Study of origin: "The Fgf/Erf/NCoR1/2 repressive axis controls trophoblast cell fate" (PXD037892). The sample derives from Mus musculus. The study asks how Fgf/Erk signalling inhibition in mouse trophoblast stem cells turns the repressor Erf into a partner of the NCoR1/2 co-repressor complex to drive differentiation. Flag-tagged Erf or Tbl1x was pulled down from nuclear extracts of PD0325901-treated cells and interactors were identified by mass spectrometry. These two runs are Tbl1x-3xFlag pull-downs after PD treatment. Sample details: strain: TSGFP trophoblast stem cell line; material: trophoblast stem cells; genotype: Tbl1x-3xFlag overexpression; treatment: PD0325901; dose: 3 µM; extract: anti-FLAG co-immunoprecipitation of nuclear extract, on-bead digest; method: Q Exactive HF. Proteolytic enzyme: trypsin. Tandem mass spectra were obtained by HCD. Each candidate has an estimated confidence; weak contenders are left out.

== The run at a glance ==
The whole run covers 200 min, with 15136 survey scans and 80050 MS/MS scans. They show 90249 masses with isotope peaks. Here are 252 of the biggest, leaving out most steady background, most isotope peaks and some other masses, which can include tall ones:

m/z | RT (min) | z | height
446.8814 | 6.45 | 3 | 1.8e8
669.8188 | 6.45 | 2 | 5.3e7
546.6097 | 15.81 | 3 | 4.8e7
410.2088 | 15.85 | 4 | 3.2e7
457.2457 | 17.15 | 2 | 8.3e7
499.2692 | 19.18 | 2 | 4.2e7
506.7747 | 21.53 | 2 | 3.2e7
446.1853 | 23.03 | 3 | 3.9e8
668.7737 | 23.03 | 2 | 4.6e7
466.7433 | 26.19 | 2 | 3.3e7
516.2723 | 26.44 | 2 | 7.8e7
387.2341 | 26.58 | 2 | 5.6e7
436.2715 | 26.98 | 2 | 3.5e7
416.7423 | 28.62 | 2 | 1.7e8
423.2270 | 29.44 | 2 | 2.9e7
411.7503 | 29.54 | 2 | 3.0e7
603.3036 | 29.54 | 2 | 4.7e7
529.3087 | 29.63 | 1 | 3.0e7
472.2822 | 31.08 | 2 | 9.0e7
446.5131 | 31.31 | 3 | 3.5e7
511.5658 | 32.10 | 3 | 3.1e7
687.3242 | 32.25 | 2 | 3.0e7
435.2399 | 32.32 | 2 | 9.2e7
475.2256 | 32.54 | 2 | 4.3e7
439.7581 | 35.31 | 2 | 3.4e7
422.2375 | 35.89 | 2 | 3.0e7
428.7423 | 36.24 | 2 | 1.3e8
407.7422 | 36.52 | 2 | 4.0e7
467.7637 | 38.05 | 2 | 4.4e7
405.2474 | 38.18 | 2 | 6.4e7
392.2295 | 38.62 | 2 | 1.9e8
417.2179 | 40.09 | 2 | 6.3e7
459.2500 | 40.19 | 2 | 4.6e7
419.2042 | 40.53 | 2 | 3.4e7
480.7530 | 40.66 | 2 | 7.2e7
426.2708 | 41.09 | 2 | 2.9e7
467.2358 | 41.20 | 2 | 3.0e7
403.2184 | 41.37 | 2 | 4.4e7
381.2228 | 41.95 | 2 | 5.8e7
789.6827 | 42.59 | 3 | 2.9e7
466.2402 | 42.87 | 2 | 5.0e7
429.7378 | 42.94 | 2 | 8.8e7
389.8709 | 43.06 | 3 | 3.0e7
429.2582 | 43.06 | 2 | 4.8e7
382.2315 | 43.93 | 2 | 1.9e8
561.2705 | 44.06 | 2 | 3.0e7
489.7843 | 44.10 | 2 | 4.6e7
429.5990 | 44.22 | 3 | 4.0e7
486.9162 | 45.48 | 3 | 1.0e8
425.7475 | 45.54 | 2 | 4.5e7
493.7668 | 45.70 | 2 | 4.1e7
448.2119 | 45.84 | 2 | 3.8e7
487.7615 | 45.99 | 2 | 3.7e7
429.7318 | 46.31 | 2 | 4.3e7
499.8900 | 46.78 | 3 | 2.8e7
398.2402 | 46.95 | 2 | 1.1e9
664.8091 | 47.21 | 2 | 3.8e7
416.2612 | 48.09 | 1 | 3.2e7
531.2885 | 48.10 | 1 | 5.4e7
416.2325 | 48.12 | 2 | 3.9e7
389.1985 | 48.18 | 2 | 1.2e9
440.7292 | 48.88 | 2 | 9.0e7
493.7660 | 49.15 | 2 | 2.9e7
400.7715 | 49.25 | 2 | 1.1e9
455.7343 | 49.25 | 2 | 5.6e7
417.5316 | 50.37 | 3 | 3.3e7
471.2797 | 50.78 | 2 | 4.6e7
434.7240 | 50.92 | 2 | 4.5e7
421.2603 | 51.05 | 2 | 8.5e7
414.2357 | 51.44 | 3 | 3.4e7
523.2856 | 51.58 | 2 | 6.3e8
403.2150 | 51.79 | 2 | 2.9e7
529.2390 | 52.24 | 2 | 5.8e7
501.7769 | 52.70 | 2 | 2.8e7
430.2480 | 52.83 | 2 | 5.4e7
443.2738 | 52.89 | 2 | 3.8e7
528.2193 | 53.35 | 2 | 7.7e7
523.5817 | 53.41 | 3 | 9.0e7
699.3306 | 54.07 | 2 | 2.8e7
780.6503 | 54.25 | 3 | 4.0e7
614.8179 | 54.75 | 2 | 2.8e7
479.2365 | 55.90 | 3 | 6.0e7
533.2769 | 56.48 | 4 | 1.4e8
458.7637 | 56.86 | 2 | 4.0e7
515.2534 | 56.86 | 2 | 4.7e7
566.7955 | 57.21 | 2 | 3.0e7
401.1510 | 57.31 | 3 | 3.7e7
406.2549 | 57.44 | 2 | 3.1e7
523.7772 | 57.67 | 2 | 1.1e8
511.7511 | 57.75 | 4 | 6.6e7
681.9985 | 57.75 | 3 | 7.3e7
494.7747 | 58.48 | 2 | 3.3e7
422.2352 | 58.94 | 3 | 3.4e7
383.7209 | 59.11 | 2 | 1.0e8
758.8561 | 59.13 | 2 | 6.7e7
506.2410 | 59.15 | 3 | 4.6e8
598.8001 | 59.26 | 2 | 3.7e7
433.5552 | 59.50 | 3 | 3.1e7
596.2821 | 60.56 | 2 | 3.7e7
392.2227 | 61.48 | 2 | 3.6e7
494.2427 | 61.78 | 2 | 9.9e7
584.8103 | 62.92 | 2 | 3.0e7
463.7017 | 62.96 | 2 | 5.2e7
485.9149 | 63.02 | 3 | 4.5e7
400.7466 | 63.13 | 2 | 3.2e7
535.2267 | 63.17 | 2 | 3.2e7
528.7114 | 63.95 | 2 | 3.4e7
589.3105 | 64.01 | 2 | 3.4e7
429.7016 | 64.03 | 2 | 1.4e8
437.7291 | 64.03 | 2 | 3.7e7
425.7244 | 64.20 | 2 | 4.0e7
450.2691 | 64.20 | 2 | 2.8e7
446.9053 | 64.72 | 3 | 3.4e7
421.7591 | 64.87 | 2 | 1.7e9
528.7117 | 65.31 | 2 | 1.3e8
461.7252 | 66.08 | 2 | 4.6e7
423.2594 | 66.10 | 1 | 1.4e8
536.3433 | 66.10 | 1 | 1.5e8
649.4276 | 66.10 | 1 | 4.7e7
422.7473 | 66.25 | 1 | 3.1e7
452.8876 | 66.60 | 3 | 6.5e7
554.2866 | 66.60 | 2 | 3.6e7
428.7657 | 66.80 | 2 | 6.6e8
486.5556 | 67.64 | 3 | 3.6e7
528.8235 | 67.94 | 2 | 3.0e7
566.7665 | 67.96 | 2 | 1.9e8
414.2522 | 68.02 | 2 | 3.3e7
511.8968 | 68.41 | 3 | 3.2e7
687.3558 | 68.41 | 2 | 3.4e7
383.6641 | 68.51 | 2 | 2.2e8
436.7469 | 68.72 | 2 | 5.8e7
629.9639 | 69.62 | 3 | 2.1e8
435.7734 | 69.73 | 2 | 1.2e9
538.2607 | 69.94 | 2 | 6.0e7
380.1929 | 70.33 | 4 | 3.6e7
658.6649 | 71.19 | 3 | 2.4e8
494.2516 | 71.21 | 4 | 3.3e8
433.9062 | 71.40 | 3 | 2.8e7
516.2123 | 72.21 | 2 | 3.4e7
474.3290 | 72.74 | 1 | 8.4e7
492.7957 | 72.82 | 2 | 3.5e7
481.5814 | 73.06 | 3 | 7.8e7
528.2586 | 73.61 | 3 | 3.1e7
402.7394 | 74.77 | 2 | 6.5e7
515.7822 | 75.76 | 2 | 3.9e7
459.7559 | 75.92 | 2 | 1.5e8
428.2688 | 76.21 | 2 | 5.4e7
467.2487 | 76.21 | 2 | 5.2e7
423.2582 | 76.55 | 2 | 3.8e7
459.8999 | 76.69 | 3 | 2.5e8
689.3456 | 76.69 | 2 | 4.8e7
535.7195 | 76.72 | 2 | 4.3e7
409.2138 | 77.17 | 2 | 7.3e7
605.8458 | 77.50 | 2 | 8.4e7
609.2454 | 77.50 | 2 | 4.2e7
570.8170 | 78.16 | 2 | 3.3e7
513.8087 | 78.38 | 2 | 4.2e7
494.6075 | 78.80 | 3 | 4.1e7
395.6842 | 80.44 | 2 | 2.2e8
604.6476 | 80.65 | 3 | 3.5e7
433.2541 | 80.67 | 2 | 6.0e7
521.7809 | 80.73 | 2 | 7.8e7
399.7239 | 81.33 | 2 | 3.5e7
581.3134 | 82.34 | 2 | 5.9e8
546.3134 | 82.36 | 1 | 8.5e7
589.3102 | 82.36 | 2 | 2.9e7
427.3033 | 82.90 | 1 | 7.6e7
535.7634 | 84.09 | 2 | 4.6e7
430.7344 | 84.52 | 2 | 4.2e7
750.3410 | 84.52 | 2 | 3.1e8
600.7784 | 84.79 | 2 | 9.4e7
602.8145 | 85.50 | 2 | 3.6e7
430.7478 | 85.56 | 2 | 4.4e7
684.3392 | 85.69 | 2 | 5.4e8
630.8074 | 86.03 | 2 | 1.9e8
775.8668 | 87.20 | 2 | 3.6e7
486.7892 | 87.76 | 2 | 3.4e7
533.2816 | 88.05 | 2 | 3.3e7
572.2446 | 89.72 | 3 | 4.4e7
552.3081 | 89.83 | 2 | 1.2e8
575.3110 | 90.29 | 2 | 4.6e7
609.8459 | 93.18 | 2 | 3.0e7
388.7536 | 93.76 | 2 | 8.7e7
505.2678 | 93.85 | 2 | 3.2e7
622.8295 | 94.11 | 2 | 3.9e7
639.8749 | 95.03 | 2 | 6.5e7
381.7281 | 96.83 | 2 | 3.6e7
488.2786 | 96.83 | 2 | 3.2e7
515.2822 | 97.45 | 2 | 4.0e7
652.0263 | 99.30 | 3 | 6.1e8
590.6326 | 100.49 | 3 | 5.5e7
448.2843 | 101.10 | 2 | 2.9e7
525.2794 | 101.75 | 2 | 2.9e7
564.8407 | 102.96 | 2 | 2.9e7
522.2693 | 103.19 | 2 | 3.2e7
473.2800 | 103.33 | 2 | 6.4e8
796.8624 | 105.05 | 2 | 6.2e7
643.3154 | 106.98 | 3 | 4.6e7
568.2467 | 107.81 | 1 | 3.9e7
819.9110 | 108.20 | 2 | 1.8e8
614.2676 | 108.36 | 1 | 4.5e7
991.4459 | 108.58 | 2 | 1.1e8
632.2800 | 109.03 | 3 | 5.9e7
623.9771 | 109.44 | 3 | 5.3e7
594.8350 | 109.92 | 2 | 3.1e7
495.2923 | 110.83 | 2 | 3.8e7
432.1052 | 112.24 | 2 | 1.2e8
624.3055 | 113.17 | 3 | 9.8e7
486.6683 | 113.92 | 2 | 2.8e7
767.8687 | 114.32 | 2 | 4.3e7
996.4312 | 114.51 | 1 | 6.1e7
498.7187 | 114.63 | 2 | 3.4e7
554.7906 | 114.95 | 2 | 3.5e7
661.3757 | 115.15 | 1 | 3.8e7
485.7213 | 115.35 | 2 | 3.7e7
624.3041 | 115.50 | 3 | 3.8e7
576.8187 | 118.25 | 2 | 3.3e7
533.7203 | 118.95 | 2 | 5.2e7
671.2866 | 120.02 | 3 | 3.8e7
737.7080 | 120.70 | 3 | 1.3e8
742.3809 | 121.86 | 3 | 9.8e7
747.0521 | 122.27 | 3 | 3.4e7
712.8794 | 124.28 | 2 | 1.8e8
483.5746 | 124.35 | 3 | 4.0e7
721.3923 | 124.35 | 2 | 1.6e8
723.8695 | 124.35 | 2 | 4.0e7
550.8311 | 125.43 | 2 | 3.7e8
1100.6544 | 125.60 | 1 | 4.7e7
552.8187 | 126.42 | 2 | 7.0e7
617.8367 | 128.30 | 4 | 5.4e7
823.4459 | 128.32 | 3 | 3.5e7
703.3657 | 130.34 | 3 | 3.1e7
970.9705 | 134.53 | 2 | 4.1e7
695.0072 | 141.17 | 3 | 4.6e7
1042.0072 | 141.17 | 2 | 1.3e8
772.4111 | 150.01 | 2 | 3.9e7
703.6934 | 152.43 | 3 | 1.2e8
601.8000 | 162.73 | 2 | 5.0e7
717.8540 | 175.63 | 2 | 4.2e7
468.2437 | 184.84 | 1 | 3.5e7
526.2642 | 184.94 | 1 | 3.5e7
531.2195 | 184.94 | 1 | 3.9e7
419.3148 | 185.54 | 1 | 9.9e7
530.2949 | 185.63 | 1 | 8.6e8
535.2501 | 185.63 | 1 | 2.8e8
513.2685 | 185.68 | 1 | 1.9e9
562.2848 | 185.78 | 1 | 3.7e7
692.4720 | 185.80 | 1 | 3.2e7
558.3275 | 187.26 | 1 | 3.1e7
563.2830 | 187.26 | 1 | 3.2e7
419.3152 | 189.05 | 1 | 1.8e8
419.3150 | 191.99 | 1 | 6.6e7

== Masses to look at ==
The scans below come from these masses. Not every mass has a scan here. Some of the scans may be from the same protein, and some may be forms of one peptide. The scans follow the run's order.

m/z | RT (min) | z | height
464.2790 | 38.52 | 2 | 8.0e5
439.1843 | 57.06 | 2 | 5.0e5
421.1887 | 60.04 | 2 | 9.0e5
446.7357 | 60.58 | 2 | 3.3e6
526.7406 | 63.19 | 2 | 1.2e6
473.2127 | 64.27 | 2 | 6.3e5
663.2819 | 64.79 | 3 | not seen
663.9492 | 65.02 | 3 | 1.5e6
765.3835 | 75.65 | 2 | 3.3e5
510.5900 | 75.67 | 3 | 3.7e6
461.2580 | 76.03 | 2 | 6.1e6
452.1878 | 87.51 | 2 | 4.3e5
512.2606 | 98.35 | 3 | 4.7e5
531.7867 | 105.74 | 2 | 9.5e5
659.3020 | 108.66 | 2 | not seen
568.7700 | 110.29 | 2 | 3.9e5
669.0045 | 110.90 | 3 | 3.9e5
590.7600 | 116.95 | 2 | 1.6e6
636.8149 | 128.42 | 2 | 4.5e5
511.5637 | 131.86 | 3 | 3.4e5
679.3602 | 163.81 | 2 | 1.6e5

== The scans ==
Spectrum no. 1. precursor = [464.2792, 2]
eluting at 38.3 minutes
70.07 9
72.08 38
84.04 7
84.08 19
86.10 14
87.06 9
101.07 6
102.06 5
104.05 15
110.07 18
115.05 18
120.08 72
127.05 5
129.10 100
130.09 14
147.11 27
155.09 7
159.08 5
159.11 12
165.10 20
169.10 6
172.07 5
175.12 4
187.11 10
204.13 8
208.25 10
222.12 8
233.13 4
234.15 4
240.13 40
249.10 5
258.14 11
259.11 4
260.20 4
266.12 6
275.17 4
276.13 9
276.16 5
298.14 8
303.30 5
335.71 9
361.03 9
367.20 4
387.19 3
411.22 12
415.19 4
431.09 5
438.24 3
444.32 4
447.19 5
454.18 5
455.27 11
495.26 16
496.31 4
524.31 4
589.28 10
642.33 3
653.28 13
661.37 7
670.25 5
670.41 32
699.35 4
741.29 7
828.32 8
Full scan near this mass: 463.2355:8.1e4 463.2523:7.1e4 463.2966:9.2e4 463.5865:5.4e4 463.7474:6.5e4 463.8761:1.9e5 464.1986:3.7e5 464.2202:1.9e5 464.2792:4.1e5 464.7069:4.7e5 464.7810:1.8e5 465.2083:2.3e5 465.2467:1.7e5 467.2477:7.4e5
Peak identities: {"147.11": "y1", "260.20": "y2", "444.32": "y4", "670.41": "y6", "335.71": "y6++", "258.14": "b2", "129.10": "y1-H2O", "130.09": "y1-NH3", "240.13": "b2-H2O", "102.06": "a1", "455.27": "precursor-H2O++", "298.14": "int PEA", "411.22": "int PEAL", "524.31": "int PEALL", "70.07": "imm(P)", "84.04": "imm(E-H2O)", "84.08": "imm(K-NH3)", "86.10": "imm(L/I)"}
Matches: {"EKPEALLK": "90%"}
Protein: Gem-associated protein 5 (Gemin5, Q8BX17)
Probably mixed in: GGGGGFGYQK, charge 2, m/z 464.22; its peaks: b2 115.05, b3 172.07, y2 275.17, y3 438.24, y4 495.26, y5 642.33, y6 699.35

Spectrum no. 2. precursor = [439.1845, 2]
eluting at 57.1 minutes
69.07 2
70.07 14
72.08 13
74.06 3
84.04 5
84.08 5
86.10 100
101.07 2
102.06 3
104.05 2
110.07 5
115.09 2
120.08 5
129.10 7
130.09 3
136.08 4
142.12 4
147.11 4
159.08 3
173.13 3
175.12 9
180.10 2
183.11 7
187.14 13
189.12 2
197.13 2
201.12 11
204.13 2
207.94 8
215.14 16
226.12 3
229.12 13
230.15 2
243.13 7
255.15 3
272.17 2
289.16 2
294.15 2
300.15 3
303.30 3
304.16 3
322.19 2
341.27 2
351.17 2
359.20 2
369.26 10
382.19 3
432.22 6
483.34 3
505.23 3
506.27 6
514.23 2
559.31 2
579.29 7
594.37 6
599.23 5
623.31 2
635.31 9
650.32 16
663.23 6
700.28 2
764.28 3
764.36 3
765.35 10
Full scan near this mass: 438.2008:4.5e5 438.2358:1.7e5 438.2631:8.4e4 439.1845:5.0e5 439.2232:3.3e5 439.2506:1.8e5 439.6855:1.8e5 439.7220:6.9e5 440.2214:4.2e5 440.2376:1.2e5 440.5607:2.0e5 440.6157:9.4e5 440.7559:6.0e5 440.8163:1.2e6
Peak identities: {"147.11": "y1", "204.13": "y2", "351.17": "y3", "514.23": "y4", "663.23": "y5", "764.28": "y6", "215.14": "b2", "129.10": "y1-H2O", "130.09": "y1-NH3", "599.23": "y5-CH4SO", "700.28": "y6-CH4SO", "197.13": "b2-H2O", "187.14": "a2", "74.06": "imm(T)", "84.08": "imm(K-NH3)", "86.10": "imm(L/I)", "104.05": "imm(M)", "136.08": "imm(Y)"}
Matches: {"ITC[+45.9877]YM[+15.9949]GK": "99%"}
Protein: Complement factor H (Cfh, P06909)
Probably mixed in: LDAFQER, charge 2, m/z 439.72; its peaks: y1 175.12, b2 229.12, b3 300.15, y2 304.16, y3 432.22, y4 579.29, y5 650.32, y6 765.35

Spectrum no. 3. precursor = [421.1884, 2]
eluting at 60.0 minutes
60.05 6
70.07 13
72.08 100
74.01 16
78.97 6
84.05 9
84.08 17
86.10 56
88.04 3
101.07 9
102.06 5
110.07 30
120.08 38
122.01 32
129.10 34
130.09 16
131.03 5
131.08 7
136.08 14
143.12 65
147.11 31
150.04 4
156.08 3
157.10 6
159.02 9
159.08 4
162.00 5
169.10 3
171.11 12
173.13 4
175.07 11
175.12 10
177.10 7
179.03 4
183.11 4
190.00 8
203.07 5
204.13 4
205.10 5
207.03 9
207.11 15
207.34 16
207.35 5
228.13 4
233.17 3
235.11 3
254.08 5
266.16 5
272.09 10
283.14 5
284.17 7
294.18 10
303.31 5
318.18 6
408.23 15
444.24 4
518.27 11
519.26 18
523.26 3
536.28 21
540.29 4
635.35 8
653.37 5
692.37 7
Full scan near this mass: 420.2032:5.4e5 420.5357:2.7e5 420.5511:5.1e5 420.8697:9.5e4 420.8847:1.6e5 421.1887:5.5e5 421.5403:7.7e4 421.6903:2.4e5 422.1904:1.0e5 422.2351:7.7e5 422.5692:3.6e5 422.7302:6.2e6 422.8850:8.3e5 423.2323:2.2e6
Peak identities: {"147.11": "y1", "294.18": "y2", "408.23": "y3", "536.28": "y4", "635.35": "y5", "318.18": "y5++", "692.37": "y6", "207.03": "b2", "129.10": "y1-H2O", "130.09": "y1-NH3", "518.27": "y4-H2O", "519.26": "y4-NH3", "122.01": "a1", "179.03": "a2", "72.08": "imm(V)", "84.05": "imm(Q-NH3)", "84.08": "imm(K-NH3)", "101.07": "imm(Q)", "120.08": "imm(F)"}
Matches: {"C[+45.9877]GVQNFK": "99%"}
Protein: RNA-binding protein 10 (Rbm10, Q99KG3)

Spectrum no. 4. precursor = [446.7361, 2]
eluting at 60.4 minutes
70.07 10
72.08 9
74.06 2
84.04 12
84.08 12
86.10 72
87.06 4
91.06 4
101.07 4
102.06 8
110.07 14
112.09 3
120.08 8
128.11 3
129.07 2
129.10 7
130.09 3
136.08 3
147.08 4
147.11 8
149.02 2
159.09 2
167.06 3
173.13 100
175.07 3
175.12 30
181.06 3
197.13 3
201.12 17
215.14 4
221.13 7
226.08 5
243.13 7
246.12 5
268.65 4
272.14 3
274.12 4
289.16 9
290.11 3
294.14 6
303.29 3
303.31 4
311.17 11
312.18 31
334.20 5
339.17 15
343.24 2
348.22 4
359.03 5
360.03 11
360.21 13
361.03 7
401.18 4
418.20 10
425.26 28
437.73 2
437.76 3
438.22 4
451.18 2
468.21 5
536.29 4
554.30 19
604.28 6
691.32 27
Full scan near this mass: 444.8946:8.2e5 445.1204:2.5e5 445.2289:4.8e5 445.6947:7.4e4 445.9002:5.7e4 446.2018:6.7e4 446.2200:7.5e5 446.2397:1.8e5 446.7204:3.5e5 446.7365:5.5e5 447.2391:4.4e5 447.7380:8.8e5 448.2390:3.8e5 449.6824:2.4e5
Peak identities: {"175.12": "y1", "312.18": "y2", "425.26": "y3", "554.30": "y4", "334.20": "y5++", "226.08": "b2", "339.17": "b3", "468.21": "b4", "536.29": "y4-H2O", "268.65": "y4-H2O++", "451.18": "b4-NH3", "84.04": "a1", "311.17": "a3", "437.73": "precursor-H2O++", "438.22": "precursor-NH3++", "215.14": "int LE-CO", "243.13": "int LE", "86.10": "imm(L/I)", "87.06": "imm(N)", "101.07": "imm(Q)", "102.06": "imm(E)", "110.07": "imm(H)", "112.09": "imm(R-NH3)"}
Matches: {"[-17.0265]-QNLEIHR": "99%"}
Protein: RNA-binding protein 10 (Rbm10, Q99KG3)

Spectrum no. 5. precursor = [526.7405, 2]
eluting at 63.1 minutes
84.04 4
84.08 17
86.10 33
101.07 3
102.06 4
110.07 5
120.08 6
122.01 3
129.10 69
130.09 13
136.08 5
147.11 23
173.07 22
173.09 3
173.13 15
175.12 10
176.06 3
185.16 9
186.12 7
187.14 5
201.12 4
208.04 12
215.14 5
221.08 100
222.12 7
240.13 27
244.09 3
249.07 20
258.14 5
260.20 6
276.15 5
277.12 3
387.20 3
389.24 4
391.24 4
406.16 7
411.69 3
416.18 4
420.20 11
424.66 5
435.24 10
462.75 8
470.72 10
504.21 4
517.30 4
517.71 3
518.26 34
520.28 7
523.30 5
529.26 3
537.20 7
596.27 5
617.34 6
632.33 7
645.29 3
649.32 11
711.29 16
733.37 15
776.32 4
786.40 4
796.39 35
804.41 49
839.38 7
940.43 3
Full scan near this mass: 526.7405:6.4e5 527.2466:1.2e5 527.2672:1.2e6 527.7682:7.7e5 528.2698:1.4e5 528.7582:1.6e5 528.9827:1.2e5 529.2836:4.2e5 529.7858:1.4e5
Peak identities: {"147.11": "y1", "276.15": "y2", "389.24": "y3", "517.30": "y4", "632.33": "y5", "733.37": "y6", "804.41": "y7", "249.07": "b2", "129.10": "y1-H2O", "130.09": "y1-NH3", "258.14": "y2-H2O", "786.40": "y7-H2O", "122.01": "a1", "221.08": "a2", "416.18": "int ATDQ", "84.04": "imm(E-H2O)", "84.08": "imm(K-NH3)", "86.10": "imm(L/I)", "101.07": "imm(Q)", "102.06": "imm(E)"}
Matches: {"C[+45.9877]VATDQLEK": "99%"}
Protein: Complement factor H (Cfh, P06909)

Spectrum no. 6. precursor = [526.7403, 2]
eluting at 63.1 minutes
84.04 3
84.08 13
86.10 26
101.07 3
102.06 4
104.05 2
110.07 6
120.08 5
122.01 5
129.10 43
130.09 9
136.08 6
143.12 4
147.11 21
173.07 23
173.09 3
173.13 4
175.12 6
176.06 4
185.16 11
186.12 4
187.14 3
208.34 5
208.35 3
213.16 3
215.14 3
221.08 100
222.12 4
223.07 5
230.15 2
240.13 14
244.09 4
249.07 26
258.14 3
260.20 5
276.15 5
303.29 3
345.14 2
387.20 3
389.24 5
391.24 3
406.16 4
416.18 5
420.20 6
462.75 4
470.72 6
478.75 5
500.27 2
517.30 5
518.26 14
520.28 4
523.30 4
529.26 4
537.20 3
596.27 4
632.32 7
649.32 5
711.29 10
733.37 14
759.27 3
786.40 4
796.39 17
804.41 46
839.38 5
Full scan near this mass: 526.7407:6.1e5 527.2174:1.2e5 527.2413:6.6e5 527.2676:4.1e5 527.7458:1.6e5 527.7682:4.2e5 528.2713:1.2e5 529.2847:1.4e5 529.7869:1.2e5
The same precursor as scan 5 and at about the same time. Shared peaks include scan 5's b2, y1, y2, y3, y4, y5, y6 and y7.
Peak identities: {"147.11": "y1", "276.15": "y2", "389.24": "y3", "517.30": "y4", "632.32": "y5", "733.37": "y6", "804.41": "y7", "249.07": "b2", "129.10": "y1-H2O", "130.09": "y1-NH3", "258.14": "y2-H2O", "500.27": "y4-NH3", "786.40": "y7-H2O", "122.01": "a1", "221.08": "a2", "173.09": "int AT", "244.09": "int DQ", "345.14": "int TDQ", "416.18": "int ATDQ", "84.04": "imm(E-H2O)", "84.08": "imm(K-NH3)", "86.10": "imm(L/I)", "101.07": "imm(Q)", "102.06": "imm(E)"}
Matches: {"C[+45.9877]VATDQLEK": "99%"}
Protein: Complement factor H (Cfh, P06909)

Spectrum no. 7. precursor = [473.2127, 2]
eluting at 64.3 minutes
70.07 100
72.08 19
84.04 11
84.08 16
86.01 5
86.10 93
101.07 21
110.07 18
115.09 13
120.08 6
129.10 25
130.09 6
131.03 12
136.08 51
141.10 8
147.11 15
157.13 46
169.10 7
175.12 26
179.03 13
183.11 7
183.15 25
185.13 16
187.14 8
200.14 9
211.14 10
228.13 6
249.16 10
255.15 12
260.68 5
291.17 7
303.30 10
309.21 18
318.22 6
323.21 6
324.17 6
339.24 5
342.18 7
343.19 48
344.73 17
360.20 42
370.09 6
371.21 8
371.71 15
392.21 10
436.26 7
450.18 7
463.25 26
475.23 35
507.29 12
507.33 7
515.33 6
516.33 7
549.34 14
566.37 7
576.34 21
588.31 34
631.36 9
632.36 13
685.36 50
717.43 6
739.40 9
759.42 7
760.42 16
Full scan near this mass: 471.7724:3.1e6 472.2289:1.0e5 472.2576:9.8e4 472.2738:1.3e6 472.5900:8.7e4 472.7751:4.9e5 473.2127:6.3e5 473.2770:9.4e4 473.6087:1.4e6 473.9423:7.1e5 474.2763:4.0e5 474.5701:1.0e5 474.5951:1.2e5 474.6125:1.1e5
Peak identities: {"147.11": "y1", "291.17": "y3", "392.21": "y4", "463.25": "y5", "576.34": "y6", "739.40": "y7", "370.09": "b3", "129.10": "y1-H2O", "130.09": "y1-NH3", "179.03": "a2", "84.08": "imm(K-NH3)", "86.10": "imm(L/I)", "136.08": "imm(Y)"}
Matches: {"GC[+45.9877]YLATGSK": "99%"}
Protein: Gem-associated protein 5 (Gemin5, Q8BX17)

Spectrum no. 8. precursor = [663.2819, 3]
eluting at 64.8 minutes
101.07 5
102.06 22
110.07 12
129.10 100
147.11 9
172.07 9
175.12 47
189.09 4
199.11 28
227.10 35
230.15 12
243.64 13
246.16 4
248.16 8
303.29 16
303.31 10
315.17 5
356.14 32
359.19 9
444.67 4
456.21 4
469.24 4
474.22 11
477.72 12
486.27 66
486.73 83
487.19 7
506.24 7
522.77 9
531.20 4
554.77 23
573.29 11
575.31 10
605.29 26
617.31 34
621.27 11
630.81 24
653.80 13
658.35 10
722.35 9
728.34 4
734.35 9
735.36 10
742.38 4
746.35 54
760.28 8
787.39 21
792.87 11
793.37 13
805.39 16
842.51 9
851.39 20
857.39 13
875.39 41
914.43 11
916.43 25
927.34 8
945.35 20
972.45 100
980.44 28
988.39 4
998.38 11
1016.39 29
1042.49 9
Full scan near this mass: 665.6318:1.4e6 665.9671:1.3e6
Peak identities: {"175.12": "y1", "486.27": "y4", "243.64": "y4++", "617.31": "y5", "746.35": "y6", "875.39": "y7", "972.45": "y8", "486.73": "y8++", "531.20": "b5", "760.28": "b8", "444.67": "b10++", "945.35": "b11", "1016.39": "b12", "469.24": "y4-NH3", "728.34": "y6-H2O", "477.72": "y8-H2O++", "227.10": "b2-NH3", "927.34": "b11-H2O", "998.38": "b12-H2O", "988.39": "a12", "356.14": "int PEE", "487.19": "int PEEM", "102.06": "imm(E)"}
Matches: {"DKDGDGDGAGGAPEEMPVDR": "99%"}
Protein: Retinoic acid receptor RXR-beta (Rxrb, P28704)

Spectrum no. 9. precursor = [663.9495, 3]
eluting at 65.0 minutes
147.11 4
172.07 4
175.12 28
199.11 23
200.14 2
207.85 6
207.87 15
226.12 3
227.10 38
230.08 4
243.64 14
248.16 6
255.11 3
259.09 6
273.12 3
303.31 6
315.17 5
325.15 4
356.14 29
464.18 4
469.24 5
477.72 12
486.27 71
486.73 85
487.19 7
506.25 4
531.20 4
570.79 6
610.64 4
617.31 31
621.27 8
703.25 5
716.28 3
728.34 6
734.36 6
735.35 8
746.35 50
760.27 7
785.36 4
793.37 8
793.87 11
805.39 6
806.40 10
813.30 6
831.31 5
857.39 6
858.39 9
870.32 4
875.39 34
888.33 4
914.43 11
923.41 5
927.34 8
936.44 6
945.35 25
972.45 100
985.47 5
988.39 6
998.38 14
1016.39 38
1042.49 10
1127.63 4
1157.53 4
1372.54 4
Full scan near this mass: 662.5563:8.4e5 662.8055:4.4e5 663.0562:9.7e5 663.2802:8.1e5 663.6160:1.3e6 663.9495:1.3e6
Peak identities: {"175.12": "y1", "486.27": "y4", "243.64": "y4++", "617.31": "y5", "746.35": "y6", "875.39": "y7", "972.45": "y8", "486.73": "y8++", "1157.53": "y11", "531.20": "b5", "703.25": "b7", "760.27": "b8", "831.31": "b9", "888.33": "b10", "945.35": "b11", "1016.39": "b12", "273.12": "y2-NH3", "469.24": "y4-NH3", "728.34": "y6-H2O", "477.72": "y8-H2O++", "226.12": "b2-H2O", "227.10": "b2-NH3", "813.30": "b9-H2O", "870.32": "b10-H2O", "927.34": "b11-H2O", "464.18": "b11-H2O++", "998.38": "b12-H2O", "988.39": "a12", "230.08": "int GDG", "259.09": "int EE", "356.14": "int PEE", "487.19": "int PEEM"}
Matches: {"DKDGDGDGAGGAPEEMPVDR via the M+2 peak": "99%"}
Protein: Retinoic acid receptor RXR-beta (Rxrb, P28704)

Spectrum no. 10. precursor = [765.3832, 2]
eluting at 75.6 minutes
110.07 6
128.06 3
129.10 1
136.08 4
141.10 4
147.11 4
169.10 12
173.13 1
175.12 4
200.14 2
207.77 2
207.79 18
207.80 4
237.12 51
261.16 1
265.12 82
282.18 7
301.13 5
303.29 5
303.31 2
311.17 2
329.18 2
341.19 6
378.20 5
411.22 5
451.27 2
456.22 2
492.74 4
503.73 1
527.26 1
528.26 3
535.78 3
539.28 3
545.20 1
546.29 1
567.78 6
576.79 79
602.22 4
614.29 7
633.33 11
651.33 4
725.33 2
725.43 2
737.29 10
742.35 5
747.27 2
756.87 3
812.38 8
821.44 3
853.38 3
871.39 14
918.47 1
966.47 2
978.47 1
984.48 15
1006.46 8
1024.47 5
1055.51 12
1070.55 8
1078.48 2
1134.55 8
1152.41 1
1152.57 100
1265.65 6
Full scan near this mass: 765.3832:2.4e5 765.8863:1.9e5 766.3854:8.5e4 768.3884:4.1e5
Peak identities: {"147.11": "y1", "341.19": "y3", "456.22": "y4", "527.26": "y5", "614.29": "y6", "742.35": "y7", "871.39": "y8", "984.48": "y9", "492.74": "y9++", "1055.51": "y10", "528.26": "y10++", "1152.57": "y11", "576.79": "y11++", "1265.65": "y12", "633.33": "y12++", "265.12": "b2", "378.20": "b3", "546.29": "b5", "129.10": "y1-H2O", "725.33": "y7-NH3", "853.38": "y8-H2O", "966.47": "y9-H2O", "1134.55": "y11-H2O", "567.78": "y11-H2O++", "237.12": "a2", "756.87": "precursor-NH3++", "141.10": "int PA-CO", "169.10": "int PA", "282.18": "int IPA", "411.22": "int PALE", "539.28": "int PALEQ", "110.07": "imm(H)", "136.08": "imm(Y)"}
Matches: {"TYIPALEQSADGHK": "99%"}
Protein: RNA-binding protein 10 (Rbm10, Q99KG3)

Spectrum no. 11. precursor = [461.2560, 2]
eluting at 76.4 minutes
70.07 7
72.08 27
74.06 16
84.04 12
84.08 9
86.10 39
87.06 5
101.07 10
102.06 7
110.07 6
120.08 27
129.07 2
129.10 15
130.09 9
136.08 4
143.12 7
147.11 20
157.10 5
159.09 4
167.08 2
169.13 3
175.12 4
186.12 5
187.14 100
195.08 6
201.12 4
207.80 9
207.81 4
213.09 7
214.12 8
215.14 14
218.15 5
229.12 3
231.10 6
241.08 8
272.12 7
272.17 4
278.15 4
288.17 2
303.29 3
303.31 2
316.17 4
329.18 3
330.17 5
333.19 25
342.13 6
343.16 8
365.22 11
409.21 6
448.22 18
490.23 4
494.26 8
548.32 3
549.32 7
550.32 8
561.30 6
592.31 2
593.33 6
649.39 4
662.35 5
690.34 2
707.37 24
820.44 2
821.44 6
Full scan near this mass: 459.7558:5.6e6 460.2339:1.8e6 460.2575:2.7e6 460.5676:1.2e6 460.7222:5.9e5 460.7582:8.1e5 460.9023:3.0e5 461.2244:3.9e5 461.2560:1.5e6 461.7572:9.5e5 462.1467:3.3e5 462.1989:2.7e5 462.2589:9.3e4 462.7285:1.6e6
Peak identities: {"147.11": "y1", "218.15": "y2", "365.22": "y3", "494.26": "y4", "593.33": "y5", "707.37": "y6", "215.14": "b2", "329.18": "b3", "129.10": "y1-H2O", "130.09": "y1-NH3", "201.12": "y2-NH3", "690.34": "y6-NH3", "74.06": "a1", "187.14": "a2", "186.12": "int NV-CO", "214.12": "int NV", "229.12": "int VE", "343.16": "int NVE", "490.23": "int NVEF", "72.08": "imm(V)", "84.04": "imm(E-H2O)", "84.08": "imm(K-NH3)", "86.10": "imm(L/I)", "87.06": "imm(N)", "102.06": "imm(E)", "120.08": "imm(F)"}
Matches: {"TINVEFAK": "99%"}
Protein: RNA-binding protein 10 (Rbm10, Q99KG3)

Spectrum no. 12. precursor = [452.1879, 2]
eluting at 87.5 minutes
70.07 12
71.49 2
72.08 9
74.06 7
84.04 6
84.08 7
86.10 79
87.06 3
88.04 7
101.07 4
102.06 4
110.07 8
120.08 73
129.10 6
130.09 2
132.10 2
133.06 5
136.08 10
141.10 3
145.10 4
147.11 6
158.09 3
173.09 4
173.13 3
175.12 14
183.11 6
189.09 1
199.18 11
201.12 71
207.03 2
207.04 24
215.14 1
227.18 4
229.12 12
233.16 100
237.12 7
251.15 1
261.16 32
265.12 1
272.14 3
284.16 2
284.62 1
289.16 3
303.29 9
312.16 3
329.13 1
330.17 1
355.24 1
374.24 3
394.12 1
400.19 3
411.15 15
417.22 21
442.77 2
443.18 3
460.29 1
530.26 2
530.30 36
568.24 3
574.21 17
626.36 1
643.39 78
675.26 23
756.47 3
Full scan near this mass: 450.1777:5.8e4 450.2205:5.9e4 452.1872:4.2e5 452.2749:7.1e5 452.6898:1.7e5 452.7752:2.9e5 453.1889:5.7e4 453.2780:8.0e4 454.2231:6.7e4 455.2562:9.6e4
Peak identities: {"175.12": "y1", "411.15": "y3", "574.21": "y4", "675.26": "y5", "229.12": "b2", "330.17": "b3", "158.09": "y1-NH3", "394.12": "y3-NH3", "329.13": "y5-H2O++", "312.16": "b3-H2O", "88.04": "a1", "201.12": "a2", "443.18": "precursor-H2O++", "74.06": "imm(T)", "86.10": "imm(L/I)", "136.08": "imm(Y)"}
Matches: {"DLTYSC[+45.9877]R": "90%"}
Protein: Retinoic acid receptor RXR-beta (Rxrb, P28704)

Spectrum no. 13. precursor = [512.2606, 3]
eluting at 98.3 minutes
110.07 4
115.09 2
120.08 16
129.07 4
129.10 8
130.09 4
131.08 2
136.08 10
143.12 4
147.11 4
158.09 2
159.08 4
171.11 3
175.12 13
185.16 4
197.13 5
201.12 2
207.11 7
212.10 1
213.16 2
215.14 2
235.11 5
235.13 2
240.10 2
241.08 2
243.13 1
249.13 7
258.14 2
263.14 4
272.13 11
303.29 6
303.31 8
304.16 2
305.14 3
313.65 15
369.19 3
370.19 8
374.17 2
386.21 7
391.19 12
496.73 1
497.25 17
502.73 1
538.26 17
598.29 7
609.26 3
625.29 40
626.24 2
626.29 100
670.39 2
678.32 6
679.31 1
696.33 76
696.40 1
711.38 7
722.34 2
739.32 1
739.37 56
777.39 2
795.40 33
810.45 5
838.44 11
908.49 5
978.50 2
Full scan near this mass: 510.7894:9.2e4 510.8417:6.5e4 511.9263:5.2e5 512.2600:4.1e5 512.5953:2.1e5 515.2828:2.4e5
Peak identities: {"175.12": "y1", "235.13": "y3++", "739.37": "y11++", "598.29": "b5", "158.09": "y1-NH3", "678.32": "b6-NH3", "120.08": "imm(F)"}
Matches: {"GKEPWPLEEFFR": "45%", "something else": "55%"}
Protein: Zinc finger protein 9 (Zfp9, Q8BIS1), if the peptide is right

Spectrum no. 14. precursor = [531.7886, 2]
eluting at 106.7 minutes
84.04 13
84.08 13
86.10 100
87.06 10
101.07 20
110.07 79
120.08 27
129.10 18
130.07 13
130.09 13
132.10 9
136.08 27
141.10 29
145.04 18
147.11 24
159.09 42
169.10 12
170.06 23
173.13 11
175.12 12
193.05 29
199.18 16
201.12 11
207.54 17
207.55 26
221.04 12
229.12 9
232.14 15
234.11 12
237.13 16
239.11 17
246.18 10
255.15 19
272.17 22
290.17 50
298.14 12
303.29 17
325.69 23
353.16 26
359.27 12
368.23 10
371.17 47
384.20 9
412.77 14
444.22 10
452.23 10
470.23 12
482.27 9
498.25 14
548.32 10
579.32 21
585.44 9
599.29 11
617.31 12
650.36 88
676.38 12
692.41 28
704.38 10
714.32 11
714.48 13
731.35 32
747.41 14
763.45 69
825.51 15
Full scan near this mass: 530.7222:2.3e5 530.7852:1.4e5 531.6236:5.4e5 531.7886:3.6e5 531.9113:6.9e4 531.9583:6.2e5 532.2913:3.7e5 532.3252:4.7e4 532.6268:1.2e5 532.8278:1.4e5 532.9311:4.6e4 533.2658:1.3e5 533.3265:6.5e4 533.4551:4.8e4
Peak identities: {"147.11": "y1", "246.18": "y2", "359.27": "y3", "585.44": "y5", "714.48": "y6", "221.04": "b2", "129.10": "y1-H2O", "130.09": "y1-NH3", "825.51": "y7-NH3", "412.77": "y7-H2O++", "193.05": "a2", "84.04": "imm(E-H2O)", "84.08": "imm(K-NH3)", "86.10": "imm(L/I)", "101.07": "imm(Q)"}
Matches: {"C[+45.9877]AQELLLVK": "99%"}
Protein: a variant or close relative of Gem-associated protein 5 (Gemin5, Q8BX17)

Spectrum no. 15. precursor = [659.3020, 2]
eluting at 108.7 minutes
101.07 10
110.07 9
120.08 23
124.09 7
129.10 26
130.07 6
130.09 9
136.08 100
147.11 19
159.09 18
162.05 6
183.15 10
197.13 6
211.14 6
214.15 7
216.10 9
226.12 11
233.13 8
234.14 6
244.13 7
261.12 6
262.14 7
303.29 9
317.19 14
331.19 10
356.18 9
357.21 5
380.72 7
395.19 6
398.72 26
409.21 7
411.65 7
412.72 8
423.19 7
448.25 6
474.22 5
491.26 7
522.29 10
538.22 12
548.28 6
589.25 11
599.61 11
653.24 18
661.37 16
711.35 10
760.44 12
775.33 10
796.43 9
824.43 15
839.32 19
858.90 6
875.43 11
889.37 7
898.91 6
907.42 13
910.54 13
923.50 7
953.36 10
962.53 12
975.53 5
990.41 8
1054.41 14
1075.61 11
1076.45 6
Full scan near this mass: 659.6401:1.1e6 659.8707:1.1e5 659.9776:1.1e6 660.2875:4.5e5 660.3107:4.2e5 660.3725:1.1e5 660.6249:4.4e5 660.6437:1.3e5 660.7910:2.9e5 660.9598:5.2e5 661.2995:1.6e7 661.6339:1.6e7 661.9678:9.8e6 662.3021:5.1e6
Peak identities: {"147.11": "y1", "1076.45": "y8", "538.22": "b4", "129.10": "y1-H2O", "130.09": "y1-NH3", "1054.41": "b8-H2O", "101.07": "a1", "214.15": "a2", "120.08": "imm(F)", "136.08": "imm(Y)"}
Matches: {"QLC[+45.9877]FQDQYVK": "90%"}
Protein: Gem-associated protein 5 (Gemin5, Q8BX17)
Probably mixed in: DKLNNLVLFDK, charge 2, m/z 659.87; its peaks: b2 244.13, y2 262.14, b3 357.21, y3 409.21, y4 522.29, b8 910.54, y8 962.53, y9 1075.61

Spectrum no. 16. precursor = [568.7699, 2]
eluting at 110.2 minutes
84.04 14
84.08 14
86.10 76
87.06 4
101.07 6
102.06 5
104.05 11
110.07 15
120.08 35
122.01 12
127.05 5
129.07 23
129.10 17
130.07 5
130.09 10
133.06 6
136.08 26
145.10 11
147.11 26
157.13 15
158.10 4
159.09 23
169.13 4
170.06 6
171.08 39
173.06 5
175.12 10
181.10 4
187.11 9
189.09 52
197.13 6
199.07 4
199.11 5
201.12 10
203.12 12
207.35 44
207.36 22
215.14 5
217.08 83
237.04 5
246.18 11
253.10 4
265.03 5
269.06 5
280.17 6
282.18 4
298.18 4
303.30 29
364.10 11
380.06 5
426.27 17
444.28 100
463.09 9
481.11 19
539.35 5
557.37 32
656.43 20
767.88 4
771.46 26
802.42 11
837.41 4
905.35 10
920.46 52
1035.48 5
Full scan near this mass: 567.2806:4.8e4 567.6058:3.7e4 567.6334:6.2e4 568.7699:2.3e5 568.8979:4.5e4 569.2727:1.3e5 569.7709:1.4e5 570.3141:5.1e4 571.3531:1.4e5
Peak identities: {"147.11": "y1", "246.18": "y2", "444.28": "y4", "557.37": "y5", "656.43": "y6", "771.46": "y7", "920.46": "y8", "1035.48": "y9", "217.08": "b2", "481.11": "b4", "129.10": "y1-H2O", "130.09": "y1-NH3", "426.27": "y4-H2O", "539.35": "y5-H2O", "199.07": "b2-H2O", "463.09": "b4-H2O", "189.09": "a2", "181.10": "int PT-H2O", "199.11": "int PT", "201.12": "int TV", "237.04": "int DC[+45.9877]-CO", "265.03": "int DC[+45.9877]", "280.17": "int PTV-H2O", "298.18": "int PTV", "364.10": "int C[+45.9877]DV", "380.06": "int DC[+45.9877]D", "84.08": "imm(K-NH3)", "86.10": "imm(L/I)"}
Matches: {"TDC[+45.9877]DVLPTVK": "99%"}
Protein: Complement factor H (Cfh, P06909)

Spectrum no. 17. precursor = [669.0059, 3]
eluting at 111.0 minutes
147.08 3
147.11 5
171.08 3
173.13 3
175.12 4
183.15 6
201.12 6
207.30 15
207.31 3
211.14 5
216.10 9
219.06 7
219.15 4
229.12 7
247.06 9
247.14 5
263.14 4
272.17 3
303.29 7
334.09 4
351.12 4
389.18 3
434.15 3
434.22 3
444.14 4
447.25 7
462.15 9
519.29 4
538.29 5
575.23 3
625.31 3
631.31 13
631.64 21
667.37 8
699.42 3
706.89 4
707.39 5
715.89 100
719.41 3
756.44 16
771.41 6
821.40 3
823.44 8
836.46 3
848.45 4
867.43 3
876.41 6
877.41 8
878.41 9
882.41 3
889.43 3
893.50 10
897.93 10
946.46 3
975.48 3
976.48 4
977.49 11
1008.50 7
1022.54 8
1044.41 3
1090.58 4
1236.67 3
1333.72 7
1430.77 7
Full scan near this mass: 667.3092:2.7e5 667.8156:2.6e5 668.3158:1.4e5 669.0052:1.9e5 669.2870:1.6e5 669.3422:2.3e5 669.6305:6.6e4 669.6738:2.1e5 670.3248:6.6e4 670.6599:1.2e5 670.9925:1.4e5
Peak identities: {"175.12": "y1", "272.17": "y2", "699.42": "y6", "756.44": "y7", "893.50": "y8", "447.25": "y8++", "1022.54": "y9", "1236.67": "y11", "1333.72": "y12", "667.37": "y12++", "1430.77": "y13", "715.89": "y13++", "823.44": "y15++", "897.93": "y16++", "946.46": "y17++", "631.31": "y17+++", "211.14": "b2", "575.23": "b5", "706.89": "y13-H2O++", "707.39": "y13-NH3++", "771.41": "y14-NH3++", "889.43": "y16-NH3++", "183.15": "a2", "173.13": "int SI-CO", "201.12": "int SI", "216.10": "int SQ", "219.06": "int PC[+45.9877]-CO", "247.06": "int PC[+45.9877]", "334.09": "int PC[+45.9877]S", "462.15": "int PC[+45.9877]SQ", "538.29": "int PPTIE", "631.64": "y17+++ 13C"}
Matches: {"IPC[+45.9877]SQPPTIEHGSINLPR": "99%"}
Protein: Complement factor H (Cfh, P06909)

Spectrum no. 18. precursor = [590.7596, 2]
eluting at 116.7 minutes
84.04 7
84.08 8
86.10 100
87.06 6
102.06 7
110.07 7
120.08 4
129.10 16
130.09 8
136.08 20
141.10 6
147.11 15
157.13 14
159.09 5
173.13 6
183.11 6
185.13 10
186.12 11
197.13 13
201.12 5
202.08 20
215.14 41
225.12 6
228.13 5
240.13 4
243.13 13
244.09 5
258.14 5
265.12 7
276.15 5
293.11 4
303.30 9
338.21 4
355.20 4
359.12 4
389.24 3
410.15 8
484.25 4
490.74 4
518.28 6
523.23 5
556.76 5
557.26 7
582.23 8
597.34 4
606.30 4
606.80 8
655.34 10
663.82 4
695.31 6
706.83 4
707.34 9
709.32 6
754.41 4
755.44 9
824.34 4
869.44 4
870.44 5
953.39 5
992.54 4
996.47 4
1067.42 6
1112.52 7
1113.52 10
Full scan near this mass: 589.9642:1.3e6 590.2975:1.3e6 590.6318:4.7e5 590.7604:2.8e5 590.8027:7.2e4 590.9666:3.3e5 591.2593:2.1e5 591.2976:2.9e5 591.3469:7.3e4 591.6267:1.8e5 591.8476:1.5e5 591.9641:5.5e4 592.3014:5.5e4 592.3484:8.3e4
Peak identities: {"147.11": "y1", "410.15": "y3", "523.23": "y4", "709.32": "y5", "824.34": "y6", "953.39": "y7", "1067.42": "y8", "228.13": "b2", "129.10": "y1-H2O", "130.09": "y1-NH3", "359.12": "int NED", "84.04": "imm(E-H2O)", "84.08": "imm(K-NH3)", "86.10": "imm(L/I)", "87.06": "imm(N)", "102.06": "imm(E)", "159.09": "imm(W)"}
Matches: {"INEDWLC[+45.9877]NK": "99%"}
Protein: RNA-binding protein 10 (Rbm10, Q99KG3)
Probably mixed in: ELLSNVDQDVHELEK, charge 3, m/z 589.96; its peaks: b2 243.13, y2 276.15, y3 389.24, y4 518.28, y5 655.34, y6 754.41, y7 869.44, y9 1112.52

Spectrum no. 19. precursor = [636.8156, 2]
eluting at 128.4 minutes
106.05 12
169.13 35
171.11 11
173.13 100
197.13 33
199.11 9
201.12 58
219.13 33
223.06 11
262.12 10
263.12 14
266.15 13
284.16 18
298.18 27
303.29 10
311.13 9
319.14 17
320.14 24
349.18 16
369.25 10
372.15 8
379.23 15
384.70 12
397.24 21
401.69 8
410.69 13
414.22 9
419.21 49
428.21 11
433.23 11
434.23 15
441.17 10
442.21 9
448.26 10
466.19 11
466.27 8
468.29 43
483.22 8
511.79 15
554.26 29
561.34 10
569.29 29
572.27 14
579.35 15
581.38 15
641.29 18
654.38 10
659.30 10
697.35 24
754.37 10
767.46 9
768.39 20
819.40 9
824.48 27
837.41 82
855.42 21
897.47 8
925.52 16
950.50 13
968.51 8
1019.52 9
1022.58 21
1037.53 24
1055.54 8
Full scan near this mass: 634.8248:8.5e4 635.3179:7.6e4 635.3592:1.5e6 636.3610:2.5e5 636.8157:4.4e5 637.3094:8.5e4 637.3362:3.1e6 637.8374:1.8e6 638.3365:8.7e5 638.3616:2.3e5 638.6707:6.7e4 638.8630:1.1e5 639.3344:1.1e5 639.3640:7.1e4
Peak identities: {"468.29": "y4", "581.38": "y5", "767.46": "y6", "824.48": "y7", "925.52": "y8", "1022.58": "y9", "511.79": "y9++", "223.06": "a2"}
Matches: {"C[+45.9877]TPTGWIPVPR": "90%"}
Protein: Complement factor H (Cfh, P06909)

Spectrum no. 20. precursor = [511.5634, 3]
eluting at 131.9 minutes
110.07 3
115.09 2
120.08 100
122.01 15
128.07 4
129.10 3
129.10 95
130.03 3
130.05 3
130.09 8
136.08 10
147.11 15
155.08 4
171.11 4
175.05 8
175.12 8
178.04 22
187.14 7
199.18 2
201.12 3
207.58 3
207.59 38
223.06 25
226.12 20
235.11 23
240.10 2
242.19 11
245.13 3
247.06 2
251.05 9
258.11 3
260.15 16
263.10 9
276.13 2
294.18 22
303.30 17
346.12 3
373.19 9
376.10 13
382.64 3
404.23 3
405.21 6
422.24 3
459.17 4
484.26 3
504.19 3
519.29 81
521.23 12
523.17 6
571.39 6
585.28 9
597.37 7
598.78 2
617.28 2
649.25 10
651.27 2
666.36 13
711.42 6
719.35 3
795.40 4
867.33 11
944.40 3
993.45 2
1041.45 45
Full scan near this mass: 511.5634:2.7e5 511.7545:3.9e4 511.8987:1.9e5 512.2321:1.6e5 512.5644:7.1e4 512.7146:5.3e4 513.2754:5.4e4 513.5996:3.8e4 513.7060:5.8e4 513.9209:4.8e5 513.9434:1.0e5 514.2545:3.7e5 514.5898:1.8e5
Peak identities: {"147.11": "y1", "294.18": "y2", "422.24": "y3", "519.29": "y4", "260.15": "y4++", "666.36": "y5", "795.40": "y6", "944.40": "y7", "1041.45": "y8", "521.23": "y8++", "585.28": "y9++", "251.05": "b2", "867.33": "b7", "129.10": "y1-H2O", "130.09": "y1-NH3", "404.23": "y3-H2O", "405.21": "y3-NH3", "346.12": "b3-H2O", "122.01": "a1", "223.06": "a2", "226.12": "int PQ", "242.19": "int LK", "245.13": "int FP", "247.06": "int PC[+45.9877]", "276.13": "int QF", "373.19": "int FPQ", "376.10": "int PC[+45.9877]E", "504.19": "int KPC[+45.9877]E", "523.17": "int PC[+45.9877]EF", "120.08": "imm(F)"}
Matches: {"C[+45.9877]TLKPC[+45.9877]EFPQFK": "99%"}
Protein: Complement factor H (Cfh, P06909)

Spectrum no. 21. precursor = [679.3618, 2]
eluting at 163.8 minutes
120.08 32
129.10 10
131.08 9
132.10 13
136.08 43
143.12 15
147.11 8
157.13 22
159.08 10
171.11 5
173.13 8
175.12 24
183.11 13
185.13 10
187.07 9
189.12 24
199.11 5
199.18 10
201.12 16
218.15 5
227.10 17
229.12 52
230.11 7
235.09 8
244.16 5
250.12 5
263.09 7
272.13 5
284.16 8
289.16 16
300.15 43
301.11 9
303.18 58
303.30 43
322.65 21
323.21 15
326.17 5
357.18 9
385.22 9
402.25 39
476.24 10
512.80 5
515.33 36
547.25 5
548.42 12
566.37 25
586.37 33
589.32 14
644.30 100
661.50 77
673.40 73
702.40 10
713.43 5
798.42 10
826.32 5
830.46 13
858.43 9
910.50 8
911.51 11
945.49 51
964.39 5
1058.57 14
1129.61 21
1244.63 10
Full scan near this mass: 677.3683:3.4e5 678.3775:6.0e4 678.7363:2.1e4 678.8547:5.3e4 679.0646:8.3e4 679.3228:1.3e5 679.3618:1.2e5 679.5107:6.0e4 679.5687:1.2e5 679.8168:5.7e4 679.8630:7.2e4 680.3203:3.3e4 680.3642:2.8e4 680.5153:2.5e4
Peak identities: {"147.11": "y1", "218.15": "y2", "476.24": "y4", "589.32": "y5", "702.40": "y6", "830.46": "y7", "945.49": "y8", "1058.57": "y9", "1129.61": "y10", "1244.63": "y11", "229.12": "b2", "300.15": "b3", "129.10": "y1-H2O", "201.12": "a2", "357.18": "int LDQ"}
Matches: {"LDALDQLLEEAK": "99%"}
Protein: ADP-ribosylation factor-binding protein GGA3 (Gga3, Q8BMI3)

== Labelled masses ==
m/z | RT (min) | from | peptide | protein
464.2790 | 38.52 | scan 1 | EKPEALLK | Gemin5
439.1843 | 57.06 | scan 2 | ITC[+45.9877]YM[+15.9949]GK | Cfh
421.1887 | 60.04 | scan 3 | C[+45.9877]GVQNFK | Rbm10
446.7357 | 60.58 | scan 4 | [-17.0265]-QNLEIHR | Rbm10
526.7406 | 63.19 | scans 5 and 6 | C[+45.9877]VATDQLEK | Cfh
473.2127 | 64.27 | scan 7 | GC[+45.9877]YLATGSK | Gemin5
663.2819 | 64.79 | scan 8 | DKDGDGDGAGGAPEEMPVDR | Rxrb
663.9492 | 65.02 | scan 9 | DKDGDGDGAGGAPEEMPVDR via the M+2 peak | Rxrb
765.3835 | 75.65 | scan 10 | TYIPALEQSADGHK | Rbm10
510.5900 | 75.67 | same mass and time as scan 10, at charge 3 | TYIPALEQSADGHK | Rbm10
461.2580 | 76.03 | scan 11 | TINVEFAK | Rbm10
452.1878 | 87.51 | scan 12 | DLTYSC[+45.9877]R | Rxrb
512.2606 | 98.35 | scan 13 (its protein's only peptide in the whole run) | GKEPWPLEEFFR (only a guess) | Zfp9, if the peptide is right (rests on one peptide)
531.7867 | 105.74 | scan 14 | C[+45.9877]AQELLLVK | a variant or close relative of Gemin5
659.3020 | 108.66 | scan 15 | QLC[+45.9877]FQDQYVK | Gemin5
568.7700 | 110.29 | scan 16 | TDC[+45.9877]DVLPTVK | Cfh
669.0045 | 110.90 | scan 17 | IPC[+45.9877]SQPPTIEHGSINLPR | Cfh
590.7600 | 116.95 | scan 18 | INEDWLC[+45.9877]NK | Rbm10
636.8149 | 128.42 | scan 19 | C[+45.9877]TPTGWIPVPR | Cfh
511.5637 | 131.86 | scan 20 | C[+45.9877]TLKPC[+45.9877]EFPQFK | Cfh
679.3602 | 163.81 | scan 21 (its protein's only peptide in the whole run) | LDALDQLLEEAK | Gga3 (rests on one peptide)

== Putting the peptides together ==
- Scans 1, 7, 14 and 15: 4 peptides of Gem-associated protein 5 (Gemin5, Q8BX17) or of its close relatives.
- Scans 2, 5, 6, 16, 17, 19 and 20: 6 peptides of Complement factor H (Cfh, P06909). These scans cover residues 309-331, 743-751, 865-882, 918-924 and 992-1001 of its 1234 residues.
- Scans 3, 4, 10, 11 and 18: 5 peptides of RNA-binding protein 10 (Rbm10, Q99KG3). These scans cover residues 213-228, 376-383, 614-627 and 786-792 of its 930 residues.
- Scans 8, 9 and 12: 2 peptides of Retinoic acid receptor RXR-beta (Rxrb, P28704). These scans cover residues 223-229 and 271-290 of its 520 residues.